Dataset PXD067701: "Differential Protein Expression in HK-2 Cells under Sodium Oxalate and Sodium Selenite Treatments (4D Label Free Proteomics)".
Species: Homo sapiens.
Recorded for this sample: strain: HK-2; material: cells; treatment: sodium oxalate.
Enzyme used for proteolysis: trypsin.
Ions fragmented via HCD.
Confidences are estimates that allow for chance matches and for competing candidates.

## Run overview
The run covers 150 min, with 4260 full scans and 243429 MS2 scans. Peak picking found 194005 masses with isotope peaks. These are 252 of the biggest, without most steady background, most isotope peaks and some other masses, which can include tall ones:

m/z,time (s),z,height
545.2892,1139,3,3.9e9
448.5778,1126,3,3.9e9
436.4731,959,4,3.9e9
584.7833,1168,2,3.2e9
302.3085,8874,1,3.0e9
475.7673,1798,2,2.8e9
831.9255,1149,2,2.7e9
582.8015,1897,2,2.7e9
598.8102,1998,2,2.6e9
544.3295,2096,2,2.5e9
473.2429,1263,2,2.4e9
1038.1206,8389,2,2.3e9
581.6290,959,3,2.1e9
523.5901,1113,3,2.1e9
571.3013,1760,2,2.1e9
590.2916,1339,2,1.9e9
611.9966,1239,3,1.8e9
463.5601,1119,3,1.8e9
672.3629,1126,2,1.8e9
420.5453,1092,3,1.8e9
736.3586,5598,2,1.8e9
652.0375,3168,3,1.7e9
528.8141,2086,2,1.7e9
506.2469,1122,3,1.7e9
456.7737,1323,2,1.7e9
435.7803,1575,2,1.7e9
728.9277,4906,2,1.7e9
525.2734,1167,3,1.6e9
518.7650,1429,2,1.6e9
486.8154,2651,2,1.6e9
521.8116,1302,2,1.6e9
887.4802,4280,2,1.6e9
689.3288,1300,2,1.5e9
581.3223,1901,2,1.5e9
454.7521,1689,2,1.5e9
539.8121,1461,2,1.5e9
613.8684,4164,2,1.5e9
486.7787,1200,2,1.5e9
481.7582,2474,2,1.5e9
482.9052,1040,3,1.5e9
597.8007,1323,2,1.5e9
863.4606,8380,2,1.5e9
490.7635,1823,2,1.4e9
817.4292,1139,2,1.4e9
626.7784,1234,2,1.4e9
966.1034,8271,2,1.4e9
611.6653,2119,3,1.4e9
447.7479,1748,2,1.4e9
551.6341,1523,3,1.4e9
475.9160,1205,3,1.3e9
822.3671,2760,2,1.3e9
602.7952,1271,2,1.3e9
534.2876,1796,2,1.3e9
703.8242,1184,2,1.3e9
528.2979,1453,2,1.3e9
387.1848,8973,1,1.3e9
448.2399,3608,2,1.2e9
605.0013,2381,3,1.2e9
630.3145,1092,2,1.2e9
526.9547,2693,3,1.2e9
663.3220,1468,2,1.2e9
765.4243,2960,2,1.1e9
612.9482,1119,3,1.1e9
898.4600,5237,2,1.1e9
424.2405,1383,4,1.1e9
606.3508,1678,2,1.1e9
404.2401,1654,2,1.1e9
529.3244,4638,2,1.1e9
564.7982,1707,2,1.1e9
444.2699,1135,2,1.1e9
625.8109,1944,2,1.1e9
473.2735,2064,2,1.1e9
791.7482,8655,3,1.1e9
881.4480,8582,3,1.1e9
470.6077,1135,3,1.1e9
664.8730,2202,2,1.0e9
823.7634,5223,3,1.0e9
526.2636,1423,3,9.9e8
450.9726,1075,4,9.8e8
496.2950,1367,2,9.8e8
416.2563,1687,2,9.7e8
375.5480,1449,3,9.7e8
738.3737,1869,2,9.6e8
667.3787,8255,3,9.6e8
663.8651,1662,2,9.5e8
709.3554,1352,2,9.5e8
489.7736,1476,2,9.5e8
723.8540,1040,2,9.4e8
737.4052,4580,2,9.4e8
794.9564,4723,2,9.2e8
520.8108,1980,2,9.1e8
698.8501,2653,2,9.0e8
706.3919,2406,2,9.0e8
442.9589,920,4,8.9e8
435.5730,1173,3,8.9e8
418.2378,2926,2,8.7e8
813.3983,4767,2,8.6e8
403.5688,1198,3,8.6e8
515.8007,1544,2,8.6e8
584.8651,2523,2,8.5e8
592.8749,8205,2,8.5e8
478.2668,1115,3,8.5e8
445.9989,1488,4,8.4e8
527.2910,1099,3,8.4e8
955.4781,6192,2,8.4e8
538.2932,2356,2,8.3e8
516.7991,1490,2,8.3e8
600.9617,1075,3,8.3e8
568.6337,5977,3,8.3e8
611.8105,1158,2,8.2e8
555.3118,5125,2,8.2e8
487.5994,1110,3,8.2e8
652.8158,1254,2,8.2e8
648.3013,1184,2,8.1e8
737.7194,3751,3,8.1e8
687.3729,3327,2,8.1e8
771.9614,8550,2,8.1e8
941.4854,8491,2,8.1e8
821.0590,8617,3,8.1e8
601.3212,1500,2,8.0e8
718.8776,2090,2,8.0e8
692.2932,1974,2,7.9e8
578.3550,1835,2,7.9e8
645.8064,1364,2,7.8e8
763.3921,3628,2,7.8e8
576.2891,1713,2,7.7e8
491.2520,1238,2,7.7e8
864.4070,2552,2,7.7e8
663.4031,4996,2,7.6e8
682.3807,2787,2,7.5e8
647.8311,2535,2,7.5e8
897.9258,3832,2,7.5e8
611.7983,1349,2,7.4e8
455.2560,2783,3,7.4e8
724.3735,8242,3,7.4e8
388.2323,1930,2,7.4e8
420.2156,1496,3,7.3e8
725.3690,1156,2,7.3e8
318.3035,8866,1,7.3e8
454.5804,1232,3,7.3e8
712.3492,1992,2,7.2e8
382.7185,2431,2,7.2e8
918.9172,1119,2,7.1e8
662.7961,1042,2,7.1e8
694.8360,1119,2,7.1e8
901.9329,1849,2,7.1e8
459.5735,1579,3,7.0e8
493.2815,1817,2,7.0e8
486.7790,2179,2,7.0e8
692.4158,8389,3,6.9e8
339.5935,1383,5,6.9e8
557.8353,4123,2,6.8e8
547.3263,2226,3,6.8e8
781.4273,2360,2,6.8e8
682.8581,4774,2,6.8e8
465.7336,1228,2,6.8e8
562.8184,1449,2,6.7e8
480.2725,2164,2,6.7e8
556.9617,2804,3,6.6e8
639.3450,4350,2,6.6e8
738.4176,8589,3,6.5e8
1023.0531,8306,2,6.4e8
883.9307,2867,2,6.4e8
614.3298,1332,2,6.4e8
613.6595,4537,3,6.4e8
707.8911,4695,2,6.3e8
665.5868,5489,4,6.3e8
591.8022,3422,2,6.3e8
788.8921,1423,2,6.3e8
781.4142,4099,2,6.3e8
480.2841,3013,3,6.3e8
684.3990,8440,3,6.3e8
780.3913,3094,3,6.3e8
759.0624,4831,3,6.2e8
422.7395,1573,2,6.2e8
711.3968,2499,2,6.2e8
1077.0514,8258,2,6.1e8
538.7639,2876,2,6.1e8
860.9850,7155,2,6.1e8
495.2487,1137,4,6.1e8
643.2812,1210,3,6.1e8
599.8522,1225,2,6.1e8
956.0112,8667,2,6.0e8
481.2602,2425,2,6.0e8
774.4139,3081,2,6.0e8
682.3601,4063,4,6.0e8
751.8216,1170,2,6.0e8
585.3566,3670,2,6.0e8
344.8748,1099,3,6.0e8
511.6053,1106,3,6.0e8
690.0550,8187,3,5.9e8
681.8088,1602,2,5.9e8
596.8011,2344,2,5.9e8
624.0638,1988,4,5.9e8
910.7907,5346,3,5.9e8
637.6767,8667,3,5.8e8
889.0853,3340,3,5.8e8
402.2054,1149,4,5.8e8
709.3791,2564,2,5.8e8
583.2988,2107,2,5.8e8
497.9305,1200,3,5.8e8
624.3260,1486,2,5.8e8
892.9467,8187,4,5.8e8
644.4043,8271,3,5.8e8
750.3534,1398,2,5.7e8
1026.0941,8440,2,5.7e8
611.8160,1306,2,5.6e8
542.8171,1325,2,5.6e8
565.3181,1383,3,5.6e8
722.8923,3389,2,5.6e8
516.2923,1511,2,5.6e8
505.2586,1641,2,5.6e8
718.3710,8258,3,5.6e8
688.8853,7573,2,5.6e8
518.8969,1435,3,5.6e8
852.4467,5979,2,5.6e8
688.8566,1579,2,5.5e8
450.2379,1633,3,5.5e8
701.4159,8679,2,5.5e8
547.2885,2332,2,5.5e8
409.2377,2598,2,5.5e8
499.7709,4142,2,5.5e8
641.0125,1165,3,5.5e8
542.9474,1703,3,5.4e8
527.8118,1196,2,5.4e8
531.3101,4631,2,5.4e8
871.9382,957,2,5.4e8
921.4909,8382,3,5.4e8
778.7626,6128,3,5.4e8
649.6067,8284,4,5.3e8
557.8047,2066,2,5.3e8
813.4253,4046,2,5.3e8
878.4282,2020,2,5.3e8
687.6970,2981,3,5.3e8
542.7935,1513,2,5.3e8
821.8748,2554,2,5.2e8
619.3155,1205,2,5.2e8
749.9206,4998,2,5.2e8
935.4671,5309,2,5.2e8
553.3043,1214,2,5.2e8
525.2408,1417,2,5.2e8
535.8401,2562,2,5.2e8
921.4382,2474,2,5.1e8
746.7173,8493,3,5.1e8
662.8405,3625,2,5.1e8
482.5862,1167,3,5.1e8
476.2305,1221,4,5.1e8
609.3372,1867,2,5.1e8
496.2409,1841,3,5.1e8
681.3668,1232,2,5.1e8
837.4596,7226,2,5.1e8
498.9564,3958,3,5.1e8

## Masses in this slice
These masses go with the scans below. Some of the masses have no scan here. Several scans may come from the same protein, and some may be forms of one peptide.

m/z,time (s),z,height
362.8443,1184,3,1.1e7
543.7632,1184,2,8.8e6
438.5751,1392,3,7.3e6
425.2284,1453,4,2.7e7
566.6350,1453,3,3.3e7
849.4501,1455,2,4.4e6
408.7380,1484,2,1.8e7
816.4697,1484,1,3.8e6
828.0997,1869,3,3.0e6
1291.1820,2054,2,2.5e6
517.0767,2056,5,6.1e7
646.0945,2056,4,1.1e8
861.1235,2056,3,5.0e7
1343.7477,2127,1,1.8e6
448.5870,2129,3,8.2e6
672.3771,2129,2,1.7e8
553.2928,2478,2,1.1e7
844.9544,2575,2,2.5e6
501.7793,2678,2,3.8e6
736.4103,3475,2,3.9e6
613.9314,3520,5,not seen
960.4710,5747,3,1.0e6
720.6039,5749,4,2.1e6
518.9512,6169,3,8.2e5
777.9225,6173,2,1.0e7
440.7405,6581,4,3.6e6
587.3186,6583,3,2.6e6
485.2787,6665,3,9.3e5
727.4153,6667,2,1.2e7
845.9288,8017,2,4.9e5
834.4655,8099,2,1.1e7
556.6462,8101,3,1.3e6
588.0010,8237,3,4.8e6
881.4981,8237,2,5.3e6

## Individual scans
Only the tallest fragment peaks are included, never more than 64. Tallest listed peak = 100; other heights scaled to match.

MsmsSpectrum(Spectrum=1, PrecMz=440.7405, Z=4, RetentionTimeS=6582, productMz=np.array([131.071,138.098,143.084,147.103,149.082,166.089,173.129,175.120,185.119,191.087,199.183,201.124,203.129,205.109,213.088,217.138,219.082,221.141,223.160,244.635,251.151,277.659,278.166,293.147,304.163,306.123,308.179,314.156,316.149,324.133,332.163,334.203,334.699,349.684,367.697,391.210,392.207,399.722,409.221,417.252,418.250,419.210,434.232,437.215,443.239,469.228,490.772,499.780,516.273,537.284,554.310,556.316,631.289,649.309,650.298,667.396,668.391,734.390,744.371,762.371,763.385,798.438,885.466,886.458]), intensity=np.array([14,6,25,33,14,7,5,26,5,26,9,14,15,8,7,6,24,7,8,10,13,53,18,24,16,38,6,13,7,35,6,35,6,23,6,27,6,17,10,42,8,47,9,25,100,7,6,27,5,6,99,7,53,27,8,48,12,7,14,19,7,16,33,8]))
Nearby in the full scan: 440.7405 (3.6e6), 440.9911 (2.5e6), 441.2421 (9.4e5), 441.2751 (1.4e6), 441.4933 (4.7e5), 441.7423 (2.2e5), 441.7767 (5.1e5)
Peak identities:
| m/z | ion |
|---|---|
| 173.129 | LS-CO internal |
| 175.120 | y1 |
| 191.087 | SM-CO internal |
| 201.124 | LS internal |
| 213.088 | PD internal |
| 219.082 | SM internal |
| 223.160 | HL-CO internal |
| 251.151 | HL internal |
| 277.659 | y4^2 |
| 304.163 | y2 |
| 306.123 | b3-H2O |
| 316.149 | b6-H2O^2 |
| 324.133 | b3 |
| 334.203 | y5^2 |
| 391.210 | y6-NH3^2 |
| 399.722 | y6^2 |
| 409.221 | a4 |
| 417.252 | y3 |
| 419.210 | b4-H2O |
| 434.232 | y7-H2O^2 |
| 437.215 | b4 |
| 443.239 | y7^2 |
| 469.228 | SMIH internal |
| 490.772 | y8-H2O^2 |
| 499.780 | y8^2 |
| 537.284 | y4-NH3 |
| 554.310 | y4 |
| 556.316 | y9^2 |
| 631.289 | b6-H2O |
| 649.309 | b6 |
| 667.396 | y5 |
| 744.371 | b7-H2O |
| 798.438 | y6 |
| 885.466 | y7 |
Possible peptides:
1. EGHLPDLLSMIHIER: firm, 99%

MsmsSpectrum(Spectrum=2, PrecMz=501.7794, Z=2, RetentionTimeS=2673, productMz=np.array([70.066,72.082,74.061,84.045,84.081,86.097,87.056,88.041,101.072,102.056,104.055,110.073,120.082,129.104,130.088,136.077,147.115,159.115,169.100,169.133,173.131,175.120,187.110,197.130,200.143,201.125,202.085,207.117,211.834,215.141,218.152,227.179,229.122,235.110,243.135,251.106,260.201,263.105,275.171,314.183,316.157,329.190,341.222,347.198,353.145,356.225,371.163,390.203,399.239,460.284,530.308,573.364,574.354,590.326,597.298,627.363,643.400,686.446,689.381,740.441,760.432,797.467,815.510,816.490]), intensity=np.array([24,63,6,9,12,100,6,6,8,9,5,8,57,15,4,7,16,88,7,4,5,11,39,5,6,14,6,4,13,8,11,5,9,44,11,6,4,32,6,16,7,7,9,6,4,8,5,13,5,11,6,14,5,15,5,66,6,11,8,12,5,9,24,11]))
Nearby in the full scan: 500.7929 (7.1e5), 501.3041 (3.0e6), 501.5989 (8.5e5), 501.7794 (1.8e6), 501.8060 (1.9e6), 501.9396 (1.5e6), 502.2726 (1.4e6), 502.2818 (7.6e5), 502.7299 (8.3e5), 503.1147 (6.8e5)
Peak identities: -
Possible peptides: unassigned

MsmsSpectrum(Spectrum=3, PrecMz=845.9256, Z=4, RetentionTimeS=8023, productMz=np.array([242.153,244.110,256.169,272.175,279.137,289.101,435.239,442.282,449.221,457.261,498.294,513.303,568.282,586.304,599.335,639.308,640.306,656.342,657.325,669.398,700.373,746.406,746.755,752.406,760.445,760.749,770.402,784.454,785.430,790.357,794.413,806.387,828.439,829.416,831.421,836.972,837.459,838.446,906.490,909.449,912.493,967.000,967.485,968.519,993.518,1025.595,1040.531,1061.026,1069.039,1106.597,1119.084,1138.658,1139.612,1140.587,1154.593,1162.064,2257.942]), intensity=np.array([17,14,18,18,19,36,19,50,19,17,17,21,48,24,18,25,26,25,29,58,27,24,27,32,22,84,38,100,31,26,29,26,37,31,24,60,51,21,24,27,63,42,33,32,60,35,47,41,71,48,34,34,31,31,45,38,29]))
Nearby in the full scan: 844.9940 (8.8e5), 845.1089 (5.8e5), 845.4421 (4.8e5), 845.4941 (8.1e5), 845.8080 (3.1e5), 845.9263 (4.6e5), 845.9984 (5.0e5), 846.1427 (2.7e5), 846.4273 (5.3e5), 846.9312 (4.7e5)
Peak identities:
| m/z | ion |
|---|---|
| 442.282 | y4 |
| 568.282 | b6-H2O |
| 639.308 | b7-H2O |
| 640.306 | b7-NH3 |
| 657.325 | b7 |
| 669.398 | y6 |
| 752.406 | b8-H2O |
| 770.402 | b8 |
| 912.493 | y8 |
| 967.000 | y17^2 |
| 1040.531 | y18^2 |
| 1069.039 | y19^2 |
| 1138.658 | y10 |
| 1162.064 | y20^2 |
Possible peptides:
1. ETGANLAIC[+57.0215]QWGFDDEANHLLLQN[+0.9840]NLPAVR: fair, 75%
2. ETGANLAIC[+57.0215]QWGFDDEANHLLLQ[+0.9840]NNLPAVR: speculative, 10%
Localization is not certain.

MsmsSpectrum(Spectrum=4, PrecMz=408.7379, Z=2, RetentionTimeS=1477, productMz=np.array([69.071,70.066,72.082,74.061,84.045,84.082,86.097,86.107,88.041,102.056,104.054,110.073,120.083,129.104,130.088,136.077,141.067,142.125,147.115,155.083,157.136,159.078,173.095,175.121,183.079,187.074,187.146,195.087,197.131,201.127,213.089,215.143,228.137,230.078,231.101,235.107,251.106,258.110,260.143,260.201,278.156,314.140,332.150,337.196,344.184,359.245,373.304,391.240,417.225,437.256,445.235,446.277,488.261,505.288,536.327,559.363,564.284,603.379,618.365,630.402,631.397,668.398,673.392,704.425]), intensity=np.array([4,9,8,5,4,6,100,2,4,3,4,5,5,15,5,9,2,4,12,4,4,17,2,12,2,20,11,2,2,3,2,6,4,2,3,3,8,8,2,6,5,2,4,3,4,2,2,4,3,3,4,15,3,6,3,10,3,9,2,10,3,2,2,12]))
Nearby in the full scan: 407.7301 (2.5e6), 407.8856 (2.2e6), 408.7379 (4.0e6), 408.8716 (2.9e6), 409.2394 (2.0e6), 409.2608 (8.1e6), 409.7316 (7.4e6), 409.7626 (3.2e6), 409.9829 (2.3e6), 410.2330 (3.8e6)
Peak identities:
| m/z | ion |
|---|---|
| 86.097 | immonium L/I |
| 88.041 | a1 |
| 159.078 | a2 |
| 175.121 | y1 |
| 187.074 | b2 |
| 201.127 | LS internal |
| 258.110 | b3 |
| 359.245 | y3 |
| 446.277 | y4 |
| 559.363 | y5 |
| 630.402 | y6 |
Possible peptides:
1. DAALSALR: firm, 98%

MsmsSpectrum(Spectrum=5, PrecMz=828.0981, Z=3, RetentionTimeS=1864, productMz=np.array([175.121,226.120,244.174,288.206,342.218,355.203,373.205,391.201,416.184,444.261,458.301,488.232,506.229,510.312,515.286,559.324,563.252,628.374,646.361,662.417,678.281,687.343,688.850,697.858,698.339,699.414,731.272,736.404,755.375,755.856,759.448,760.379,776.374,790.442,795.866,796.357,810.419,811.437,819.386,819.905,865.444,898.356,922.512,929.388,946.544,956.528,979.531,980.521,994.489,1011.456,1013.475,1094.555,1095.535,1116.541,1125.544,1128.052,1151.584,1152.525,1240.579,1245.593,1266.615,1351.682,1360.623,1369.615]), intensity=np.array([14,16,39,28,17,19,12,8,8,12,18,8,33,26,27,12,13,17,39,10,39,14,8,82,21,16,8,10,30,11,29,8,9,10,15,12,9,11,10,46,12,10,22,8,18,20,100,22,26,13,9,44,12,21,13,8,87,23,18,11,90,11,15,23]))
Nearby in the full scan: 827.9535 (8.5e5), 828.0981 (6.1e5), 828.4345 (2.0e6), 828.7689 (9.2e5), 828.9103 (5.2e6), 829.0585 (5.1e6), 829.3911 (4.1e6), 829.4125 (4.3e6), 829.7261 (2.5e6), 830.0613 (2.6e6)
Peak identities:
| m/z | ion |
|---|---|
| 458.301 | y4 |
| 687.343 | b14^2 |
| 776.374 | b8-H2O |
| 790.442 | y7 |
| 946.544 | y9 |
| 1128.052 | y21^2 |
| 1245.593 | b13 |
| 1351.682 | y13 |
Possible peptides:
1. GAVDADKHHSLGGQYGVQGFPTIK: tentative, 55%

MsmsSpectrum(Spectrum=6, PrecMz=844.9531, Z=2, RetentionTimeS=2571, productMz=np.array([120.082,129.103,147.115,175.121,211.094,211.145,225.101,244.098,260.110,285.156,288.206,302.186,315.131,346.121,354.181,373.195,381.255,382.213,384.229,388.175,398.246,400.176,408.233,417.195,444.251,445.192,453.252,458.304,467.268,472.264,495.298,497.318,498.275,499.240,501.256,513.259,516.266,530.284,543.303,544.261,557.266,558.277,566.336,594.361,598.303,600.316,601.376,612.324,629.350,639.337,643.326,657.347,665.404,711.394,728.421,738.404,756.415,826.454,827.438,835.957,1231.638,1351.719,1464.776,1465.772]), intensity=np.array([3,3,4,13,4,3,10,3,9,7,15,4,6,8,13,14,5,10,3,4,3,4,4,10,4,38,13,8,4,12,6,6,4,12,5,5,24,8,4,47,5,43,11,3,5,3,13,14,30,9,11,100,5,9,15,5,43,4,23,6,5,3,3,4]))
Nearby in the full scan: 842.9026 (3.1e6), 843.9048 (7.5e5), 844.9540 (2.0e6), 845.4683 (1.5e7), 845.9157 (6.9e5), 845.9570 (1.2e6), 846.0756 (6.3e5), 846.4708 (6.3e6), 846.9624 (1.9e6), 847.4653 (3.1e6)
Peak identities: -
Possible peptides: unknown

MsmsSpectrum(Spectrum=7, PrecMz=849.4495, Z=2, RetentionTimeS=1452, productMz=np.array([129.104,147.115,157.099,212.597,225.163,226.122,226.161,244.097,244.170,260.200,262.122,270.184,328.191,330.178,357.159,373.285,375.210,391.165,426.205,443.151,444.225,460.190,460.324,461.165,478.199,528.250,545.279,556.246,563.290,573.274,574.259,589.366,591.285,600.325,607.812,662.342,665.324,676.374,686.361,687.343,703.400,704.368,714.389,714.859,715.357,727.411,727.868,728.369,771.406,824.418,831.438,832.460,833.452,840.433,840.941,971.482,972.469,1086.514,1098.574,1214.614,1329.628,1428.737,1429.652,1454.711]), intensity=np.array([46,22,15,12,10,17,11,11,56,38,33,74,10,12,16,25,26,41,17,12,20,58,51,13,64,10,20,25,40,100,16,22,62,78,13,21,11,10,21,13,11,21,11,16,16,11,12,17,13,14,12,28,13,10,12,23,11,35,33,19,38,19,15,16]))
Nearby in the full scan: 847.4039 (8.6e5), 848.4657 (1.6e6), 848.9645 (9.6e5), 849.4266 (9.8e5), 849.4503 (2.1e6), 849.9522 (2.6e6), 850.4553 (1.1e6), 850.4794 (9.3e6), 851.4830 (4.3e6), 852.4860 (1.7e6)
Peak identities:
| m/z | ion |
|---|---|
| 129.104 | a2 |
| 147.115 | y1 |
| 157.099 | b2 |
| 244.170 | y2 |
| 270.184 | b3 |
| 328.191 | IVD internal |
| 375.210 | y3 |
| 600.325 | y5 |
| 607.812 | y10^2 |
| 662.342 | b12^2 |
| 665.324 | y11^2 |
| 714.859 | y12^2 |
| 715.357 | y12^2+i |
| 727.411 | b7 |
| 727.868 | b13^2 |
| 728.369 | b13^2+i |
| 771.406 | y13^2 |
| 824.418 | y7 |
| 840.433 | parent-H2O^2 |
| 840.941 | parent-NH3^2 |
| 971.482 | y8 |
| 1086.514 | y9 |
| 1098.574 | b10 |
| 1214.614 | y10 |
| 1329.628 | y11 |
| 1454.711 | b13 |
Possible peptides:
1. GVIVDKDFSHPQMPK: firm, 99%

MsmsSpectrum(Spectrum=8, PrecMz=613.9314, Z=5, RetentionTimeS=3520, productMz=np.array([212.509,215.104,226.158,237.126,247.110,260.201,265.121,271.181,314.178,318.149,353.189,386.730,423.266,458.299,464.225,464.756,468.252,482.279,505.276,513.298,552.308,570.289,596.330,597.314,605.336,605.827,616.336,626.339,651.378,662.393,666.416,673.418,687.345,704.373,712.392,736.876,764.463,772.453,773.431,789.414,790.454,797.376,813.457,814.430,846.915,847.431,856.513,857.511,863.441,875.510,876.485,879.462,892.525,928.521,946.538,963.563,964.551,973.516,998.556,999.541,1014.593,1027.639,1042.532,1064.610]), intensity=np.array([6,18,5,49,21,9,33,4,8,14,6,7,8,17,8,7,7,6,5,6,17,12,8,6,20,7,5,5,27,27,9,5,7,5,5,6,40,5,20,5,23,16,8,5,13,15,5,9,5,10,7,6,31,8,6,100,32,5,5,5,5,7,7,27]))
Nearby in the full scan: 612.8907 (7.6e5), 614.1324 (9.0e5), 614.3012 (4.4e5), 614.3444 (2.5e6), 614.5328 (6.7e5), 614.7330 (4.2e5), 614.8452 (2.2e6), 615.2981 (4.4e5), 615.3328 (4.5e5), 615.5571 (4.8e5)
Peak identities:
| m/z | ion |
|---|---|
| 215.104 | b2 |
| 260.201 | y2 |
| 314.178 | b3 |
| 386.730 | y7-H2O^2 |
| 458.299 | y4 |
| 468.252 | b4-NH3 |
| 662.393 | y6 |
| 712.392 | b7 |
| 772.453 | y7-H2O |
| 773.431 | y7-NH3 |
| 790.454 | y7 |
| 928.521 | y9-H2O |
| 946.538 | y9 |
Possible peptides:
1. DVVK[+43.0058]VGAVDADKHHSLGGQYGVQGFPTIK: speculative, 35%

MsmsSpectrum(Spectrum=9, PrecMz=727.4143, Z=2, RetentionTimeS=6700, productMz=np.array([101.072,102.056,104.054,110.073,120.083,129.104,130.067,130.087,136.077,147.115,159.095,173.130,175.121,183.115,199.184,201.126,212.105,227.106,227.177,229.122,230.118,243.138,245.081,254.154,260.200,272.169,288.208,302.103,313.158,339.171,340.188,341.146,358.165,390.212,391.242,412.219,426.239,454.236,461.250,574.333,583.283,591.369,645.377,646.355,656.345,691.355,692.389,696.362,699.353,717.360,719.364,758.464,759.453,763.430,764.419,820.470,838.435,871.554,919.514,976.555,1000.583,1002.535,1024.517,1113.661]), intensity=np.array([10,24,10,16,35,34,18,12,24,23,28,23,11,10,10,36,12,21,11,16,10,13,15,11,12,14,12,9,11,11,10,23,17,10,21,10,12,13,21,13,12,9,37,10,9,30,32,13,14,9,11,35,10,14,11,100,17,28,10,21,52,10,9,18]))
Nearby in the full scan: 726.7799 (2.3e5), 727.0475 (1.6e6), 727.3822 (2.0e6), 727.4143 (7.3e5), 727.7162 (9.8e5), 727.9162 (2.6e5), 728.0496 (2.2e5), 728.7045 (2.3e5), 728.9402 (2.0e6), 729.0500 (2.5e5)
Peak identities:
| m/z | ion |
|---|---|
| 102.056 | immonium E |
| 175.121 | y1 |
| 212.105 | b3 |
| 340.188 | PEI internal |
| 341.146 | b4 |
| 390.212 | y4 |
| 426.239 | a5 |
| 454.236 | b5 |
| 461.250 | y5 |
| 574.333 | y6 |
| 583.283 | b6 |
| 645.377 | y7 |
| 696.362 | b7 |
| 758.464 | y8 |
| 871.554 | y9 |
| 1000.583 | y10 |
| 1113.661 | y11 |
Possible peptides:
1. GGPEIELIAIATGGR: firm, 99%

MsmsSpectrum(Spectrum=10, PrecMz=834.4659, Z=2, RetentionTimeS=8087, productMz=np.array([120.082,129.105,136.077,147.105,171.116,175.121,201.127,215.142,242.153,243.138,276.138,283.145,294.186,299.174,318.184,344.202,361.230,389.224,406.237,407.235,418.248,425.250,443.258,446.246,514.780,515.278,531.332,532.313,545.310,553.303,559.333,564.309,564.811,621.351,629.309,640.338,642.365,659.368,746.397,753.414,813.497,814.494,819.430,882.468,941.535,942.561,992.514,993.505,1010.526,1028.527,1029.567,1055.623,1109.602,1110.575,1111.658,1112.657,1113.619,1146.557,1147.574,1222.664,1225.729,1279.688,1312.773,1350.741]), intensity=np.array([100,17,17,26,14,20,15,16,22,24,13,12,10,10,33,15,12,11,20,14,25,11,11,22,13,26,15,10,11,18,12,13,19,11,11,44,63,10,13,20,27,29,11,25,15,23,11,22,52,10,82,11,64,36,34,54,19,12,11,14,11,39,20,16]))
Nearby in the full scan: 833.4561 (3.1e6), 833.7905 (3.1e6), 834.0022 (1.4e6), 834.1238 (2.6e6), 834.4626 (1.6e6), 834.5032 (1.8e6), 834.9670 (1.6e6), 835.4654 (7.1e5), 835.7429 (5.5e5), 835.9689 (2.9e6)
Peak identities:
| m/z | ion |
|---|---|
| 120.082 | immonium F |
| 129.105 | y1-H2O |
| 171.116 | b2 |
| 242.153 | AGL internal |
| 276.138 | GFA internal |
| 318.184 | b3 |
| 361.230 | a4 |
| 389.224 | b4 |
| 406.237 | y4 |
| 418.248 | a5 |
| 446.246 | b5 |
| 531.332 | a6 |
| 553.303 | y5 |
| 559.333 | b6 |
| 640.338 | y6 |
| 753.414 | y7 |
| 882.468 | y8 |
| 992.514 | y9-H2O |
| 993.505 | y9-NH3 |
| 1010.526 | y9 |
| 1109.602 | y10 |
| 1222.664 | y11 |
| 1279.688 | y12 |
| 1350.741 | y13 |
Possible peptides:
1. LGFAGLVQEISFGTTK: firm, 99%

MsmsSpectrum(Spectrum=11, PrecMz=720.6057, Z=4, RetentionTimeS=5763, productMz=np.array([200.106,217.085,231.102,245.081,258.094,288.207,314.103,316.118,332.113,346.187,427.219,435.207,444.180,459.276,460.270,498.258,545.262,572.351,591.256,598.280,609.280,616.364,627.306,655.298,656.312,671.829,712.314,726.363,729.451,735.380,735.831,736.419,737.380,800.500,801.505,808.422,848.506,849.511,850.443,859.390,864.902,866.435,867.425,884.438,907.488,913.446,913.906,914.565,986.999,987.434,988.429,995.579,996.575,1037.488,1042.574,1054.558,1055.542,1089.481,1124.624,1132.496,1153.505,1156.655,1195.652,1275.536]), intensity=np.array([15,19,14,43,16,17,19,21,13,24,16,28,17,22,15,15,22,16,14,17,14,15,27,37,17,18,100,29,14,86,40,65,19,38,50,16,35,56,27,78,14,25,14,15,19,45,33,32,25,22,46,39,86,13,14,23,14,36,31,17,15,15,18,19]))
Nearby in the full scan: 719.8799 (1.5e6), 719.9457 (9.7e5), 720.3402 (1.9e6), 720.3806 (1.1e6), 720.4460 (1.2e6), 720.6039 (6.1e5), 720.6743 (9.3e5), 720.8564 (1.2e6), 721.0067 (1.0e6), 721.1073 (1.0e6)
Peak identities:
| m/z | ion |
|---|---|
| 314.103 | b3-H2O |
| 332.113 | b3 |
| 545.262 | y5 |
| 609.280 | y16^3 |
| 656.312 | b11^2 |
| 808.422 | b7 |
| 907.488 | b8 |
| 1054.558 | b9 |
Possible peptides:
1. DSELLIHVFPC[+57.0215]VPERPGMPC[+57.0215]PGEDK: good, 90%

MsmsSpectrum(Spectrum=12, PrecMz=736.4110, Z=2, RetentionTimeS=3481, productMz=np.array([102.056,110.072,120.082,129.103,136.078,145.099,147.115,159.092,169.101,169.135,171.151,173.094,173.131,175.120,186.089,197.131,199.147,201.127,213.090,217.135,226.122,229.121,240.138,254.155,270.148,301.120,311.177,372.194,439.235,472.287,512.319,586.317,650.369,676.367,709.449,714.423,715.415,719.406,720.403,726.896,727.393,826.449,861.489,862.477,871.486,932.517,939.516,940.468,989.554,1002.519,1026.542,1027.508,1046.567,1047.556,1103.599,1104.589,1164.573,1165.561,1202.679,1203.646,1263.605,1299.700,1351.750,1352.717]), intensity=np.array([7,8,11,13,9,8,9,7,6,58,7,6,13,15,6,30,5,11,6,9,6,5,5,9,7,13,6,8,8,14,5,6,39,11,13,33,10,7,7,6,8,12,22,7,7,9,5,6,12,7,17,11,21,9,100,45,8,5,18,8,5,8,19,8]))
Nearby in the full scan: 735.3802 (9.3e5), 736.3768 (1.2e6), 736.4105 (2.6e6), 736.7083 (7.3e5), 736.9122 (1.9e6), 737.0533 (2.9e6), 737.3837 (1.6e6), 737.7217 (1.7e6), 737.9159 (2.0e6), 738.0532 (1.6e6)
Peak identities:
| m/z | ion |
|---|---|
| 102.056 | immonium E |
| 120.082 | immonium F |
| 145.099 | a2 |
| 173.094 | b2 |
| 175.120 | y1 |
| 186.089 | GGA internal |
| 270.148 | b3 |
| 311.177 | PVGG internal |
| 439.235 | PVGGGA internal |
| 650.369 | y13^2 |
| 714.423 | y6 |
| 727.393 | parent-H2O^2 |
| 861.489 | y7 |
| 932.517 | y8 |
| 989.554 | y9 |
| 1046.567 | y10 |
| 1103.599 | y11 |
| 1202.679 | y12 |
| 1299.700 | y13 |
| 1352.717 | y14-H2O |
Possible peptides:
1. TAPVGGGAFPTIVER: firm, 99%

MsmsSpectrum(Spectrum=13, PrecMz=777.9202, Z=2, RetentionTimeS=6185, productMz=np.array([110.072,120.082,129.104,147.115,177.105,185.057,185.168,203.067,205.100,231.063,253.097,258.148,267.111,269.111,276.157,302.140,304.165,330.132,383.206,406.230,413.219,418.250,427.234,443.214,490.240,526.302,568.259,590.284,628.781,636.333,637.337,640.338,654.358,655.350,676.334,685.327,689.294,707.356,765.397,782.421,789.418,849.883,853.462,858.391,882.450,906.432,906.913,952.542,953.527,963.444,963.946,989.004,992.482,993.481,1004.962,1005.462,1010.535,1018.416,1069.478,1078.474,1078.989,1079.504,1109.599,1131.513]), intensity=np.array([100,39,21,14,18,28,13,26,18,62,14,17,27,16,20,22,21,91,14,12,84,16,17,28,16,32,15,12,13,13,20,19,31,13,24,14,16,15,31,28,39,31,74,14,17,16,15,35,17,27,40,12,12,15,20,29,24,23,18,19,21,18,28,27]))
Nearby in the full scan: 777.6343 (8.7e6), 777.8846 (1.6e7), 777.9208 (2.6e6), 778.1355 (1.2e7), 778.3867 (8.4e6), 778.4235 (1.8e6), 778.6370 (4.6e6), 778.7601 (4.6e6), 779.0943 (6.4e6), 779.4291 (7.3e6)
Against scan 10, the neutral mass is about 113.09 Da lighter. Shared peaks include that scan's y6, y9 and y10.
Peak identities:
| m/z | ion |
|---|---|
| 120.082 | immonium F |
| 129.104 | y1-H2O |
| 147.115 | y1 |
| 177.105 | a2 |
| 205.100 | b2 |
| 640.338 | y6 |
| 1010.535 | y9 |
| 1109.599 | y10 |
Possible peptides:
1. GFAGLVQEISFGTTK: fair, 75%

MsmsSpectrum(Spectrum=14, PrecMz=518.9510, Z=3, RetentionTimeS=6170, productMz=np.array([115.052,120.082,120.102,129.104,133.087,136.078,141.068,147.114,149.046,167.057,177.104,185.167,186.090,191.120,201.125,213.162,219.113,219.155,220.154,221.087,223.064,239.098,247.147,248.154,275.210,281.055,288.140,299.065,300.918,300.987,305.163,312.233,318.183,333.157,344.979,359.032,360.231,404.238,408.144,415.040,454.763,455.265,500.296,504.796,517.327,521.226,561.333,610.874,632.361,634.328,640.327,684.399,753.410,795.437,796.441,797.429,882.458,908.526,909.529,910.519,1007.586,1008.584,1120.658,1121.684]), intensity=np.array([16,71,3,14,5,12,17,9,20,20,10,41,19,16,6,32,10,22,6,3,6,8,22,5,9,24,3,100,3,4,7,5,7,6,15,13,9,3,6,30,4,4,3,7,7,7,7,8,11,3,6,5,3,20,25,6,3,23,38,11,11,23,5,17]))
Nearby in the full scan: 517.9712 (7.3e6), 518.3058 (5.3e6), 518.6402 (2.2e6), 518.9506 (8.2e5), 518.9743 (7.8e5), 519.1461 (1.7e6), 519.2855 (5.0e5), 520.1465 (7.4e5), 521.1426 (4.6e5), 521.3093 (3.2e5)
Against scan 10, the neutral mass is about 113.09 Da lighter. Recurring here: scan 10's y6, y7 and y8. Moved by the same mass: scan 10's b5 to 333.157 (b4 here).
Peak identities:
| m/z | ion |
|---|---|
| 120.082 | immonium F |
| 129.104 | y1-H2O |
| 147.114 | y1 |
| 177.104 | a2 |
| 305.163 | a4 |
| 333.157 | b4 |
| 640.327 | y6 |
| 753.410 | y7 |
| 882.458 | y8 |
Possible peptides:
1. GFAGLVQEISFGTTK: tentative, 60%

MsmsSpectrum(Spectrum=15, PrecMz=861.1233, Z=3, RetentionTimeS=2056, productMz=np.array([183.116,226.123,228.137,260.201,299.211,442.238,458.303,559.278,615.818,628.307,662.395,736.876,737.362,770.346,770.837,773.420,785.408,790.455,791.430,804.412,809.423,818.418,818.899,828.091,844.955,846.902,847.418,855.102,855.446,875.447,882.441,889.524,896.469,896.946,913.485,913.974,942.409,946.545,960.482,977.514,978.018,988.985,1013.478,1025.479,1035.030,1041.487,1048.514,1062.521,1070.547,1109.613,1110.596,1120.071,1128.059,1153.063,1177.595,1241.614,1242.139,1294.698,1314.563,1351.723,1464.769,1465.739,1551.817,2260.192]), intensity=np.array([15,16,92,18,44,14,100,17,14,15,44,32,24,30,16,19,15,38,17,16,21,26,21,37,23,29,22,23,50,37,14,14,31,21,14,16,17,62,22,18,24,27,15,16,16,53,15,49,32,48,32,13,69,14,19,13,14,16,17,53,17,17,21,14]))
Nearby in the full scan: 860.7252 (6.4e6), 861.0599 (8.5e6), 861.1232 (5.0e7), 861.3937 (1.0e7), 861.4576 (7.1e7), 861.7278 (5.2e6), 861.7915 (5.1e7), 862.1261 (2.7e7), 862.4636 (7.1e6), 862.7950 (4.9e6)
Peak identities:
| m/z | ion |
|---|---|
| 228.137 | b3 |
| 260.201 | y2 |
| 442.238 | b5 |
| 458.303 | y4 |
| 559.278 | b11^2 |
| 615.818 | b12^2 |
| 628.307 | b7 |
| 662.395 | y6 |
| 736.876 | b15^2 |
| 773.420 | y7-NH3 |
| 785.408 | y22^3 |
| 790.455 | y7 |
| 818.418 | b16^2 |
| 828.091 | y24^3 |
| 844.955 | y16^2 |
| 846.902 | b17^2 |
| 855.102 | parent-H2O^3 |
| 855.446 | parent-NH3^3 |
| 875.447 | b9-H2O |
| 889.524 | y8 |
| 896.469 | b18^2 |
| 913.485 | y17^2 |
| 946.545 | y9 |
| 960.482 | b19^2 |
| 977.514 | y18^2 |
| 978.018 | y18^2+i |
| 988.985 | b20^2 |
| 1013.478 | b10-NH3 |
| 1035.030 | y19^2 |
| 1062.521 | b21^2 |
| 1070.547 | y20^2 |
| 1109.613 | y10 |
| 1128.059 | y21^2 |
| 1153.063 | b23-NH3^2 |
| 1177.595 | y22^2 |
| 1241.614 | y24^2 |
| 1294.698 | y12 |
| 1351.723 | y13 |
| 1464.769 | y14 |
| 1551.817 | y15 |
Possible peptides:
1. VGAVDADKHHSLGGQYGVQGFPTIK: firm, 99%

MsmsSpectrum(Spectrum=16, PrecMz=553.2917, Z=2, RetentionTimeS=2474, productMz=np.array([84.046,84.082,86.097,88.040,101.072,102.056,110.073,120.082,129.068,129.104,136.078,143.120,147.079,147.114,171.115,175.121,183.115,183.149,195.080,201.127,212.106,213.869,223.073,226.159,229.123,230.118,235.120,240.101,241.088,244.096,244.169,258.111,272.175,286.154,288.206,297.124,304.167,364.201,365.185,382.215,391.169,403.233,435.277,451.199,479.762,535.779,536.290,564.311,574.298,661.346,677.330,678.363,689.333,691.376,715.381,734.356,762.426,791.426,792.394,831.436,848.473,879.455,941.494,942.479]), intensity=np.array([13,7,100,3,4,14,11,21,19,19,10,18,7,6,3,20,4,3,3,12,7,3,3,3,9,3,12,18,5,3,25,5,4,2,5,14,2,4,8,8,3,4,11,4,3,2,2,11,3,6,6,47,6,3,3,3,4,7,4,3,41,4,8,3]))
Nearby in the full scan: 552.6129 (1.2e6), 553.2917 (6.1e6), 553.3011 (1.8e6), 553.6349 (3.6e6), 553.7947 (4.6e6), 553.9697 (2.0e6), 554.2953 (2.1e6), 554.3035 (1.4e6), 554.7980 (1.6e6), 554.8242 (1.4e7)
Peak identities:
| m/z | ion |
|---|---|
| 84.046 | immonium E-H2O |
| 86.097 | immonium L/I |
| 101.072 | immonium Q |
| 102.056 | a1 |
| 120.082 | immonium F |
| 143.120 | GI-CO internal |
| 171.115 | GI internal |
| 175.121 | y1 |
| 230.118 | a2 |
| 240.101 | b2-H2O |
| 244.096 | NE internal |
| 258.111 | b2 |
| 288.206 | y2 |
| 297.124 | b3-H2O |
| 435.277 | y3 |
| 479.762 | y8-H2O^2 |
| 678.363 | y5 |
| 831.436 | y7-NH3 |
| 848.473 | y7 |
Possible peptides:
1. EQGINEFLR: firm, 99%

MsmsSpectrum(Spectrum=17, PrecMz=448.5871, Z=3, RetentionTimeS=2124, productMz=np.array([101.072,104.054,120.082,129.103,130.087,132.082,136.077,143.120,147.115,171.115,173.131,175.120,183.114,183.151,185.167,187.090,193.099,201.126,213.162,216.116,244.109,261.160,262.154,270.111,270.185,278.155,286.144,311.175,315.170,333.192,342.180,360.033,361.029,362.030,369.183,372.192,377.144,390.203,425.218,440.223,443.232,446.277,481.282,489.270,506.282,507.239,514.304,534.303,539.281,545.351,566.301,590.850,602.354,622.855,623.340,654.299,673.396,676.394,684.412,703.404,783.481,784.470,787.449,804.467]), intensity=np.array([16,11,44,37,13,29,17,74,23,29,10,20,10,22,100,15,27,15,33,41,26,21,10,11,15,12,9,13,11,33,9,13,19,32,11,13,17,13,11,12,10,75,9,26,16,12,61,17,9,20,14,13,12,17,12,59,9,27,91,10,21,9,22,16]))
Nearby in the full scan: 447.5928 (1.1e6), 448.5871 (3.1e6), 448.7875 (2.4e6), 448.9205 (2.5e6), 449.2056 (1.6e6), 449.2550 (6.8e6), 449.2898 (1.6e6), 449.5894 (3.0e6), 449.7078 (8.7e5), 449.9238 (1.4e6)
Peak identities:
| m/z | ion |
|---|---|
| 101.072 | immonium Q |
| 143.120 | a2 |
| 171.115 | b2 |
| 175.120 | y1 |
| 262.154 | y2 |
| 286.144 | b3 |
| 315.170 | TVN internal |
| 333.192 | y3 |
| 342.180 | VNQ internal |
| 440.223 | b5-H2O |
| 443.232 | TVNQ internal |
| 446.277 | y4 |
| 539.281 | b6-H2O |
| 545.351 | y5 |
| 787.449 | y7 |
Possible peptides:
1. AVDATVNQVLASR: firm, 99%

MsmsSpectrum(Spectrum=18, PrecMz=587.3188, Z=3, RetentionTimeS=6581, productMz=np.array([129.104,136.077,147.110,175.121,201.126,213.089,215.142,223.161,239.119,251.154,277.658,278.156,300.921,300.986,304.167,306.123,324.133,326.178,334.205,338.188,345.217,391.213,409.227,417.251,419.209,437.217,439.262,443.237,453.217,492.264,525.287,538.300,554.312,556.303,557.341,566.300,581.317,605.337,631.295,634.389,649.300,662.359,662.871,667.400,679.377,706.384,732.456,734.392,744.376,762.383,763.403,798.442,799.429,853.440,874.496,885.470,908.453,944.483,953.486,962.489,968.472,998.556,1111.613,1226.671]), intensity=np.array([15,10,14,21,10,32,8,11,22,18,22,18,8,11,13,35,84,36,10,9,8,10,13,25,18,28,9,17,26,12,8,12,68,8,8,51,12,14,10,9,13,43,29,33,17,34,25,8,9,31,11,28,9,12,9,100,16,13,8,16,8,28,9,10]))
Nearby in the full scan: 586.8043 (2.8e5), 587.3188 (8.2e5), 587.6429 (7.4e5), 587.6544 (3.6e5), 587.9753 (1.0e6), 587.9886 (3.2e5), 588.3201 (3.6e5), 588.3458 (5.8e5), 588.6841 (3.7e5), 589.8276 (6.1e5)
The same neutral mass as scan 1, in a different charge state and at about the same time. Shared peaks include that scan's y3, y4, y4^2, y5, y5^2, y6, y7 and y7^2.
Peak identities:
| m/z | ion |
|---|---|
| 175.121 | y1 |
| 201.126 | LS internal |
| 213.089 | PD internal |
| 251.154 | HL internal |
| 277.658 | y4^2 |
| 304.167 | y2 |
| 306.123 | b3-H2O |
| 324.133 | b3 |
| 334.205 | y5^2 |
| 391.213 | y6-NH3^2 |
| 409.227 | a4 |
| 417.251 | y3 |
| 419.209 | b4-H2O |
| 437.217 | b4 |
| 439.262 | LPDL internal |
| 443.237 | y7^2 |
| 554.312 | y4 |
| 581.317 | parent-H2O^3 |
| 631.295 | b6-H2O |
| 649.300 | b6 |
| 662.359 | y11^2 |
| 667.400 | y5 |
| 734.392 | a7 |
| 744.376 | b7-H2O |
| 762.383 | b7 |
| 798.442 | y6 |
| 885.470 | y7 |
| 944.483 | b9-H2O |
| 962.489 | b9 |
| 998.556 | y8 |
| 1226.671 | y10 |
Possible peptides:
1. EGHLPDLLSMIHIER: firm, 99%
Another precursor seems to contribute: THVDILNDFTLDVMK (3+), giving y2 278.156, b3 338.188, b4 453.217, b5 566.300, y5 605.337, y6 706.384, b8 908.453

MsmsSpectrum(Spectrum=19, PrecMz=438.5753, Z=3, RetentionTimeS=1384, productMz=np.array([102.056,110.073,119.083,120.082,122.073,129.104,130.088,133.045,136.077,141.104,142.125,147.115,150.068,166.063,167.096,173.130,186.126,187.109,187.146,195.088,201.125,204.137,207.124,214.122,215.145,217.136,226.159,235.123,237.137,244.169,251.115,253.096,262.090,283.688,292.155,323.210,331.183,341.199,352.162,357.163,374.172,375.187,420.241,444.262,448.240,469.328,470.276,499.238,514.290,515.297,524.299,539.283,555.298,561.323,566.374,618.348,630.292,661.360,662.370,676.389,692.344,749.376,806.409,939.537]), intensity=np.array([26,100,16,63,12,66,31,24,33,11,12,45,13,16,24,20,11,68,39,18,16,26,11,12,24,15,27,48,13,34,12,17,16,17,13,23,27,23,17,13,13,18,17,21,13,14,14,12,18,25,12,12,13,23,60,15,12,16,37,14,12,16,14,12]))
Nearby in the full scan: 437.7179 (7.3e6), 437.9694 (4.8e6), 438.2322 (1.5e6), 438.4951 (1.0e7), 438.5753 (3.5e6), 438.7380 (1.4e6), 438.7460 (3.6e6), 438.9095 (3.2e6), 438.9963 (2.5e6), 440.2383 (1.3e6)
Peak identities:
| m/z | ion |
|---|---|
| 102.056 | immonium E |
| 120.082 | immonium F |
| 129.104 | y1-H2O |
| 130.088 | y1-NH3 |
| 133.045 | immonium C(cam) |
| 147.115 | y1 |
| 187.146 | a2 |
| 215.145 | b2 |
| 226.159 | y2-H2O |
| 244.169 | y2 |
| 283.688 | y5^2 |
| 323.210 | PPK internal |
| 357.163 | b3-H2O |
| 470.276 | y8^2 |
| 566.374 | y5 |
| 939.537 | y8 |
Possible peptides:
1. LTC[+57.0215]PFEPPKPK: fair, 80%

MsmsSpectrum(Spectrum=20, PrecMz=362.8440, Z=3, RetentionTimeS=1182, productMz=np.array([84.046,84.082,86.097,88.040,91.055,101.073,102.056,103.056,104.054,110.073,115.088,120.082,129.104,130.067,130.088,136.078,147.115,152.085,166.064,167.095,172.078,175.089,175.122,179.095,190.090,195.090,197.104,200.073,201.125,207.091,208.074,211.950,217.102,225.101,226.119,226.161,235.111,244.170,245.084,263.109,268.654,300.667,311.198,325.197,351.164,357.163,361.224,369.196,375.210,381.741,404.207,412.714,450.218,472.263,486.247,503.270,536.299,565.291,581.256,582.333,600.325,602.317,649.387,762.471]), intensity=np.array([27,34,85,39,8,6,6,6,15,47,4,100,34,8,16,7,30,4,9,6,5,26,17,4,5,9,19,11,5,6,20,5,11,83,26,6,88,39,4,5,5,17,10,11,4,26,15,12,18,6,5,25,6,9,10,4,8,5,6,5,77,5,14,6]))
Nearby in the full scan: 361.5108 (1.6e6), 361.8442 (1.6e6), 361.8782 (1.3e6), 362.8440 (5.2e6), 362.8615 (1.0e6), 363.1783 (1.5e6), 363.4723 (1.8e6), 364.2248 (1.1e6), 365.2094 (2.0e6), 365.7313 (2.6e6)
Relative to scan 7, this peptide measures about 611.37 Da lighter. Recurring here: that scan's y1, y2, y3 and y5.
Peak identities:
| m/z | ion |
|---|---|
| 84.046 | immonium Q-NH3 |
| 84.082 | immonium K-NH3 |
| 88.040 | a1 |
| 101.073 | immonium Q |
| 104.054 | immonium M |
| 110.073 | immonium H |
| 120.082 | immonium F |
| 129.104 | y1-H2O |
| 130.088 | y1-NH3 |
| 147.115 | y1 |
| 197.104 | SH-CO internal |
| 207.091 | SH-H2O internal |
| 225.101 | SH internal |
| 235.111 | a2 |
| 244.170 | y2 |
| 263.109 | b2 |
| 300.667 | y5^2 |
| 357.163 | PQM internal |
| 369.196 | y6^2 |
| 375.210 | y3 |
| 412.714 | y7^2 |
| 450.218 | SHPQ internal |
| 486.247 | y8^2 |
| 503.270 | y4 |
| 600.325 | y5 |
Possible peptides:
1. DFSHPQMPK: firm, 99%
Another precursor seems to contribute: LRHEILLSQSVR (4+), giving y1 175.122, y3 361.224, b4 536.299, b5 649.387, b6 762.471

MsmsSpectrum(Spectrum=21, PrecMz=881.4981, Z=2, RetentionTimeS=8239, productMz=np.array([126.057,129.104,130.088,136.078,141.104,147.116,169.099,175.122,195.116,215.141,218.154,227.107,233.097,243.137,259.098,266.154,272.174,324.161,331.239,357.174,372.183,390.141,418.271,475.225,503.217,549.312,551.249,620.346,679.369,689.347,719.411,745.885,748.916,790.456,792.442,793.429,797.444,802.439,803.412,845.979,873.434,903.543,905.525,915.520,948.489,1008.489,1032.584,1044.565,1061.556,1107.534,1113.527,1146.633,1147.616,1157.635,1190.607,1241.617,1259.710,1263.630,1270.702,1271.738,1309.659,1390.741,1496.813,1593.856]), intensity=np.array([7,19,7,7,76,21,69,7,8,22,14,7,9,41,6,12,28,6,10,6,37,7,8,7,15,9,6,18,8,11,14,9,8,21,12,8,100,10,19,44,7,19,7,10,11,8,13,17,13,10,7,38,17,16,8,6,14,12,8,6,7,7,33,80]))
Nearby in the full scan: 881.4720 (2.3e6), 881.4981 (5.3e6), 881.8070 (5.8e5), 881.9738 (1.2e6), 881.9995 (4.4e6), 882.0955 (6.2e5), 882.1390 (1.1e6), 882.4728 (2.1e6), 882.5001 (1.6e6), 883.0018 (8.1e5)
Peak identities:
| m/z | ion |
|---|---|
| 129.104 | y1-H2O |
| 130.088 | y1-NH3 |
| 141.104 | a2 |
| 147.116 | y1 |
| 169.099 | b2 |
| 195.116 | PP internal |
| 215.141 | EL-CO internal |
| 218.154 | y2 |
| 243.137 | EL internal |
| 266.154 | b3 |
| 331.239 | y3 |
| 679.369 | PPELLE internal |
| 689.347 | y6 |
| 748.916 | y13^2 |
| 797.444 | y14^2 |
| 802.439 | y7 |
| 845.979 | y15^2 |
| 915.520 | y8 |
| 1044.565 | y9 |
| 1157.635 | y10 |
| 1270.702 | y11 |
| 1496.813 | y13 |
| 1593.856 | y14 |
Possible peptides:
1. APPPELLEIINEDIAK: firm, 99%

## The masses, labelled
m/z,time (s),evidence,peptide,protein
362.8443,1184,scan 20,DFSHPQMPK,CCT5
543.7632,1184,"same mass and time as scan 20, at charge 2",DFSHPQMPK,CCT5
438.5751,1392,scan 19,LTC[+57.0215]PFEPPKPK (uncertain),"CCT5, if the peptide is right"
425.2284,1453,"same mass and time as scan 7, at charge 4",GVIVDKDFSHPQMPK,CCT5
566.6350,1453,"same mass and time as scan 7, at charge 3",GVIVDKDFSHPQMPK,CCT5
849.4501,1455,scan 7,GVIVDKDFSHPQMPK,CCT5
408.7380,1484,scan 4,DAALSALR,PDIA6
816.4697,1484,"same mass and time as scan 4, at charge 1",DAALSALR,PDIA6
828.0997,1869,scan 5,GAVDADKHHSLGGQYGVQGFPTIK (uncertain),"PDIA6, if the peptide is right"
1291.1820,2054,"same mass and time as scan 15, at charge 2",VGAVDADKHHSLGGQYGVQGFPTIK,PDIA6
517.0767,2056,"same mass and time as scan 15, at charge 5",VGAVDADKHHSLGGQYGVQGFPTIK,PDIA6
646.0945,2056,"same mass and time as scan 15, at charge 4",VGAVDADKHHSLGGQYGVQGFPTIK,PDIA6
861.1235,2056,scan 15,VGAVDADKHHSLGGQYGVQGFPTIK,PDIA6
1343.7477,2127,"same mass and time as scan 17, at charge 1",AVDATVNQVLASR,PDIA6
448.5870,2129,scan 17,AVDATVNQVLASR,PDIA6
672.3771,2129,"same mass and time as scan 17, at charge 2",AVDATVNQVLASR,PDIA6
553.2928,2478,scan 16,EQGINEFLR,PDIA6
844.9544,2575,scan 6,not assigned,-
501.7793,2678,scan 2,not assigned,-
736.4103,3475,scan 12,TAPVGGGAFPTIVER,PDIA6
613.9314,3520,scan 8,DVVK[+43.0058]VGAVDADKHHSLGGQYGVQGFPTIK (only a guess),"PDIA6, if the peptide is right"
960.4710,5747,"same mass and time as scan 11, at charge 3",DSELLIHVFPC[+57.0215]VPERPGMPC[+57.0215]PGEDK,PRKCI
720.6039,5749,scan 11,DSELLIHVFPC[+57.0215]VPERPGMPC[+57.0215]PGEDK,PRKCI
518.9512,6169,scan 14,GFAGLVQEISFGTTK (uncertain),"CCT5, if the peptide is right"
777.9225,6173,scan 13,GFAGLVQEISFGTTK (uncertain),"CCT5, if the peptide is right"
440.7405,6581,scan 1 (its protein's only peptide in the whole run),EGHLPDLLSMIHIER,SLC7A6 (rests on one peptide)
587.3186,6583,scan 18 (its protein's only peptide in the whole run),EGHLPDLLSMIHIER,SLC7A6 (rests on one peptide)
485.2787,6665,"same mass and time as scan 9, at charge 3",GGPEIELIAIATGGR,CCT5
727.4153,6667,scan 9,GGPEIELIAIATGGR,CCT5
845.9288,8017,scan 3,ETGANLAIC[+57.0215]QWGFDDEANHLLLQN[+0.9840]NLPAVR (site uncertain),CCT5
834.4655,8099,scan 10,LGFAGLVQEISFGTTK,CCT5
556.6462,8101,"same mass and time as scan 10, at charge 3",LGFAGLVQEISFGTTK,CCT5
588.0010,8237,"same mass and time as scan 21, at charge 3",APPPELLEIINEDIAK,PDIA6
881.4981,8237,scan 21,APPPELLEIINEDIAK,PDIA6

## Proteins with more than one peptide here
- Scans 3, 7, 9, 10 and 20: 5 peptides of T-complex protein 1 subunit epsilon (CCT5, P48643). These scans cover residues 227-241, 294-323, 326-340 and 353-368 of its 541 residues. Scans 13, 14 and 19 may belong here too.
- Scans 4, 12, 15, 16, 17 and 21: 6 peptides of Protein disulfide-isomerase A6 (PDIA6, Q15084). These scans cover residues 78-102, 125-132, 219-231, 273-288, 378-386 and 395-409 of its 440 residues. Scans 5 and 8 may belong here too.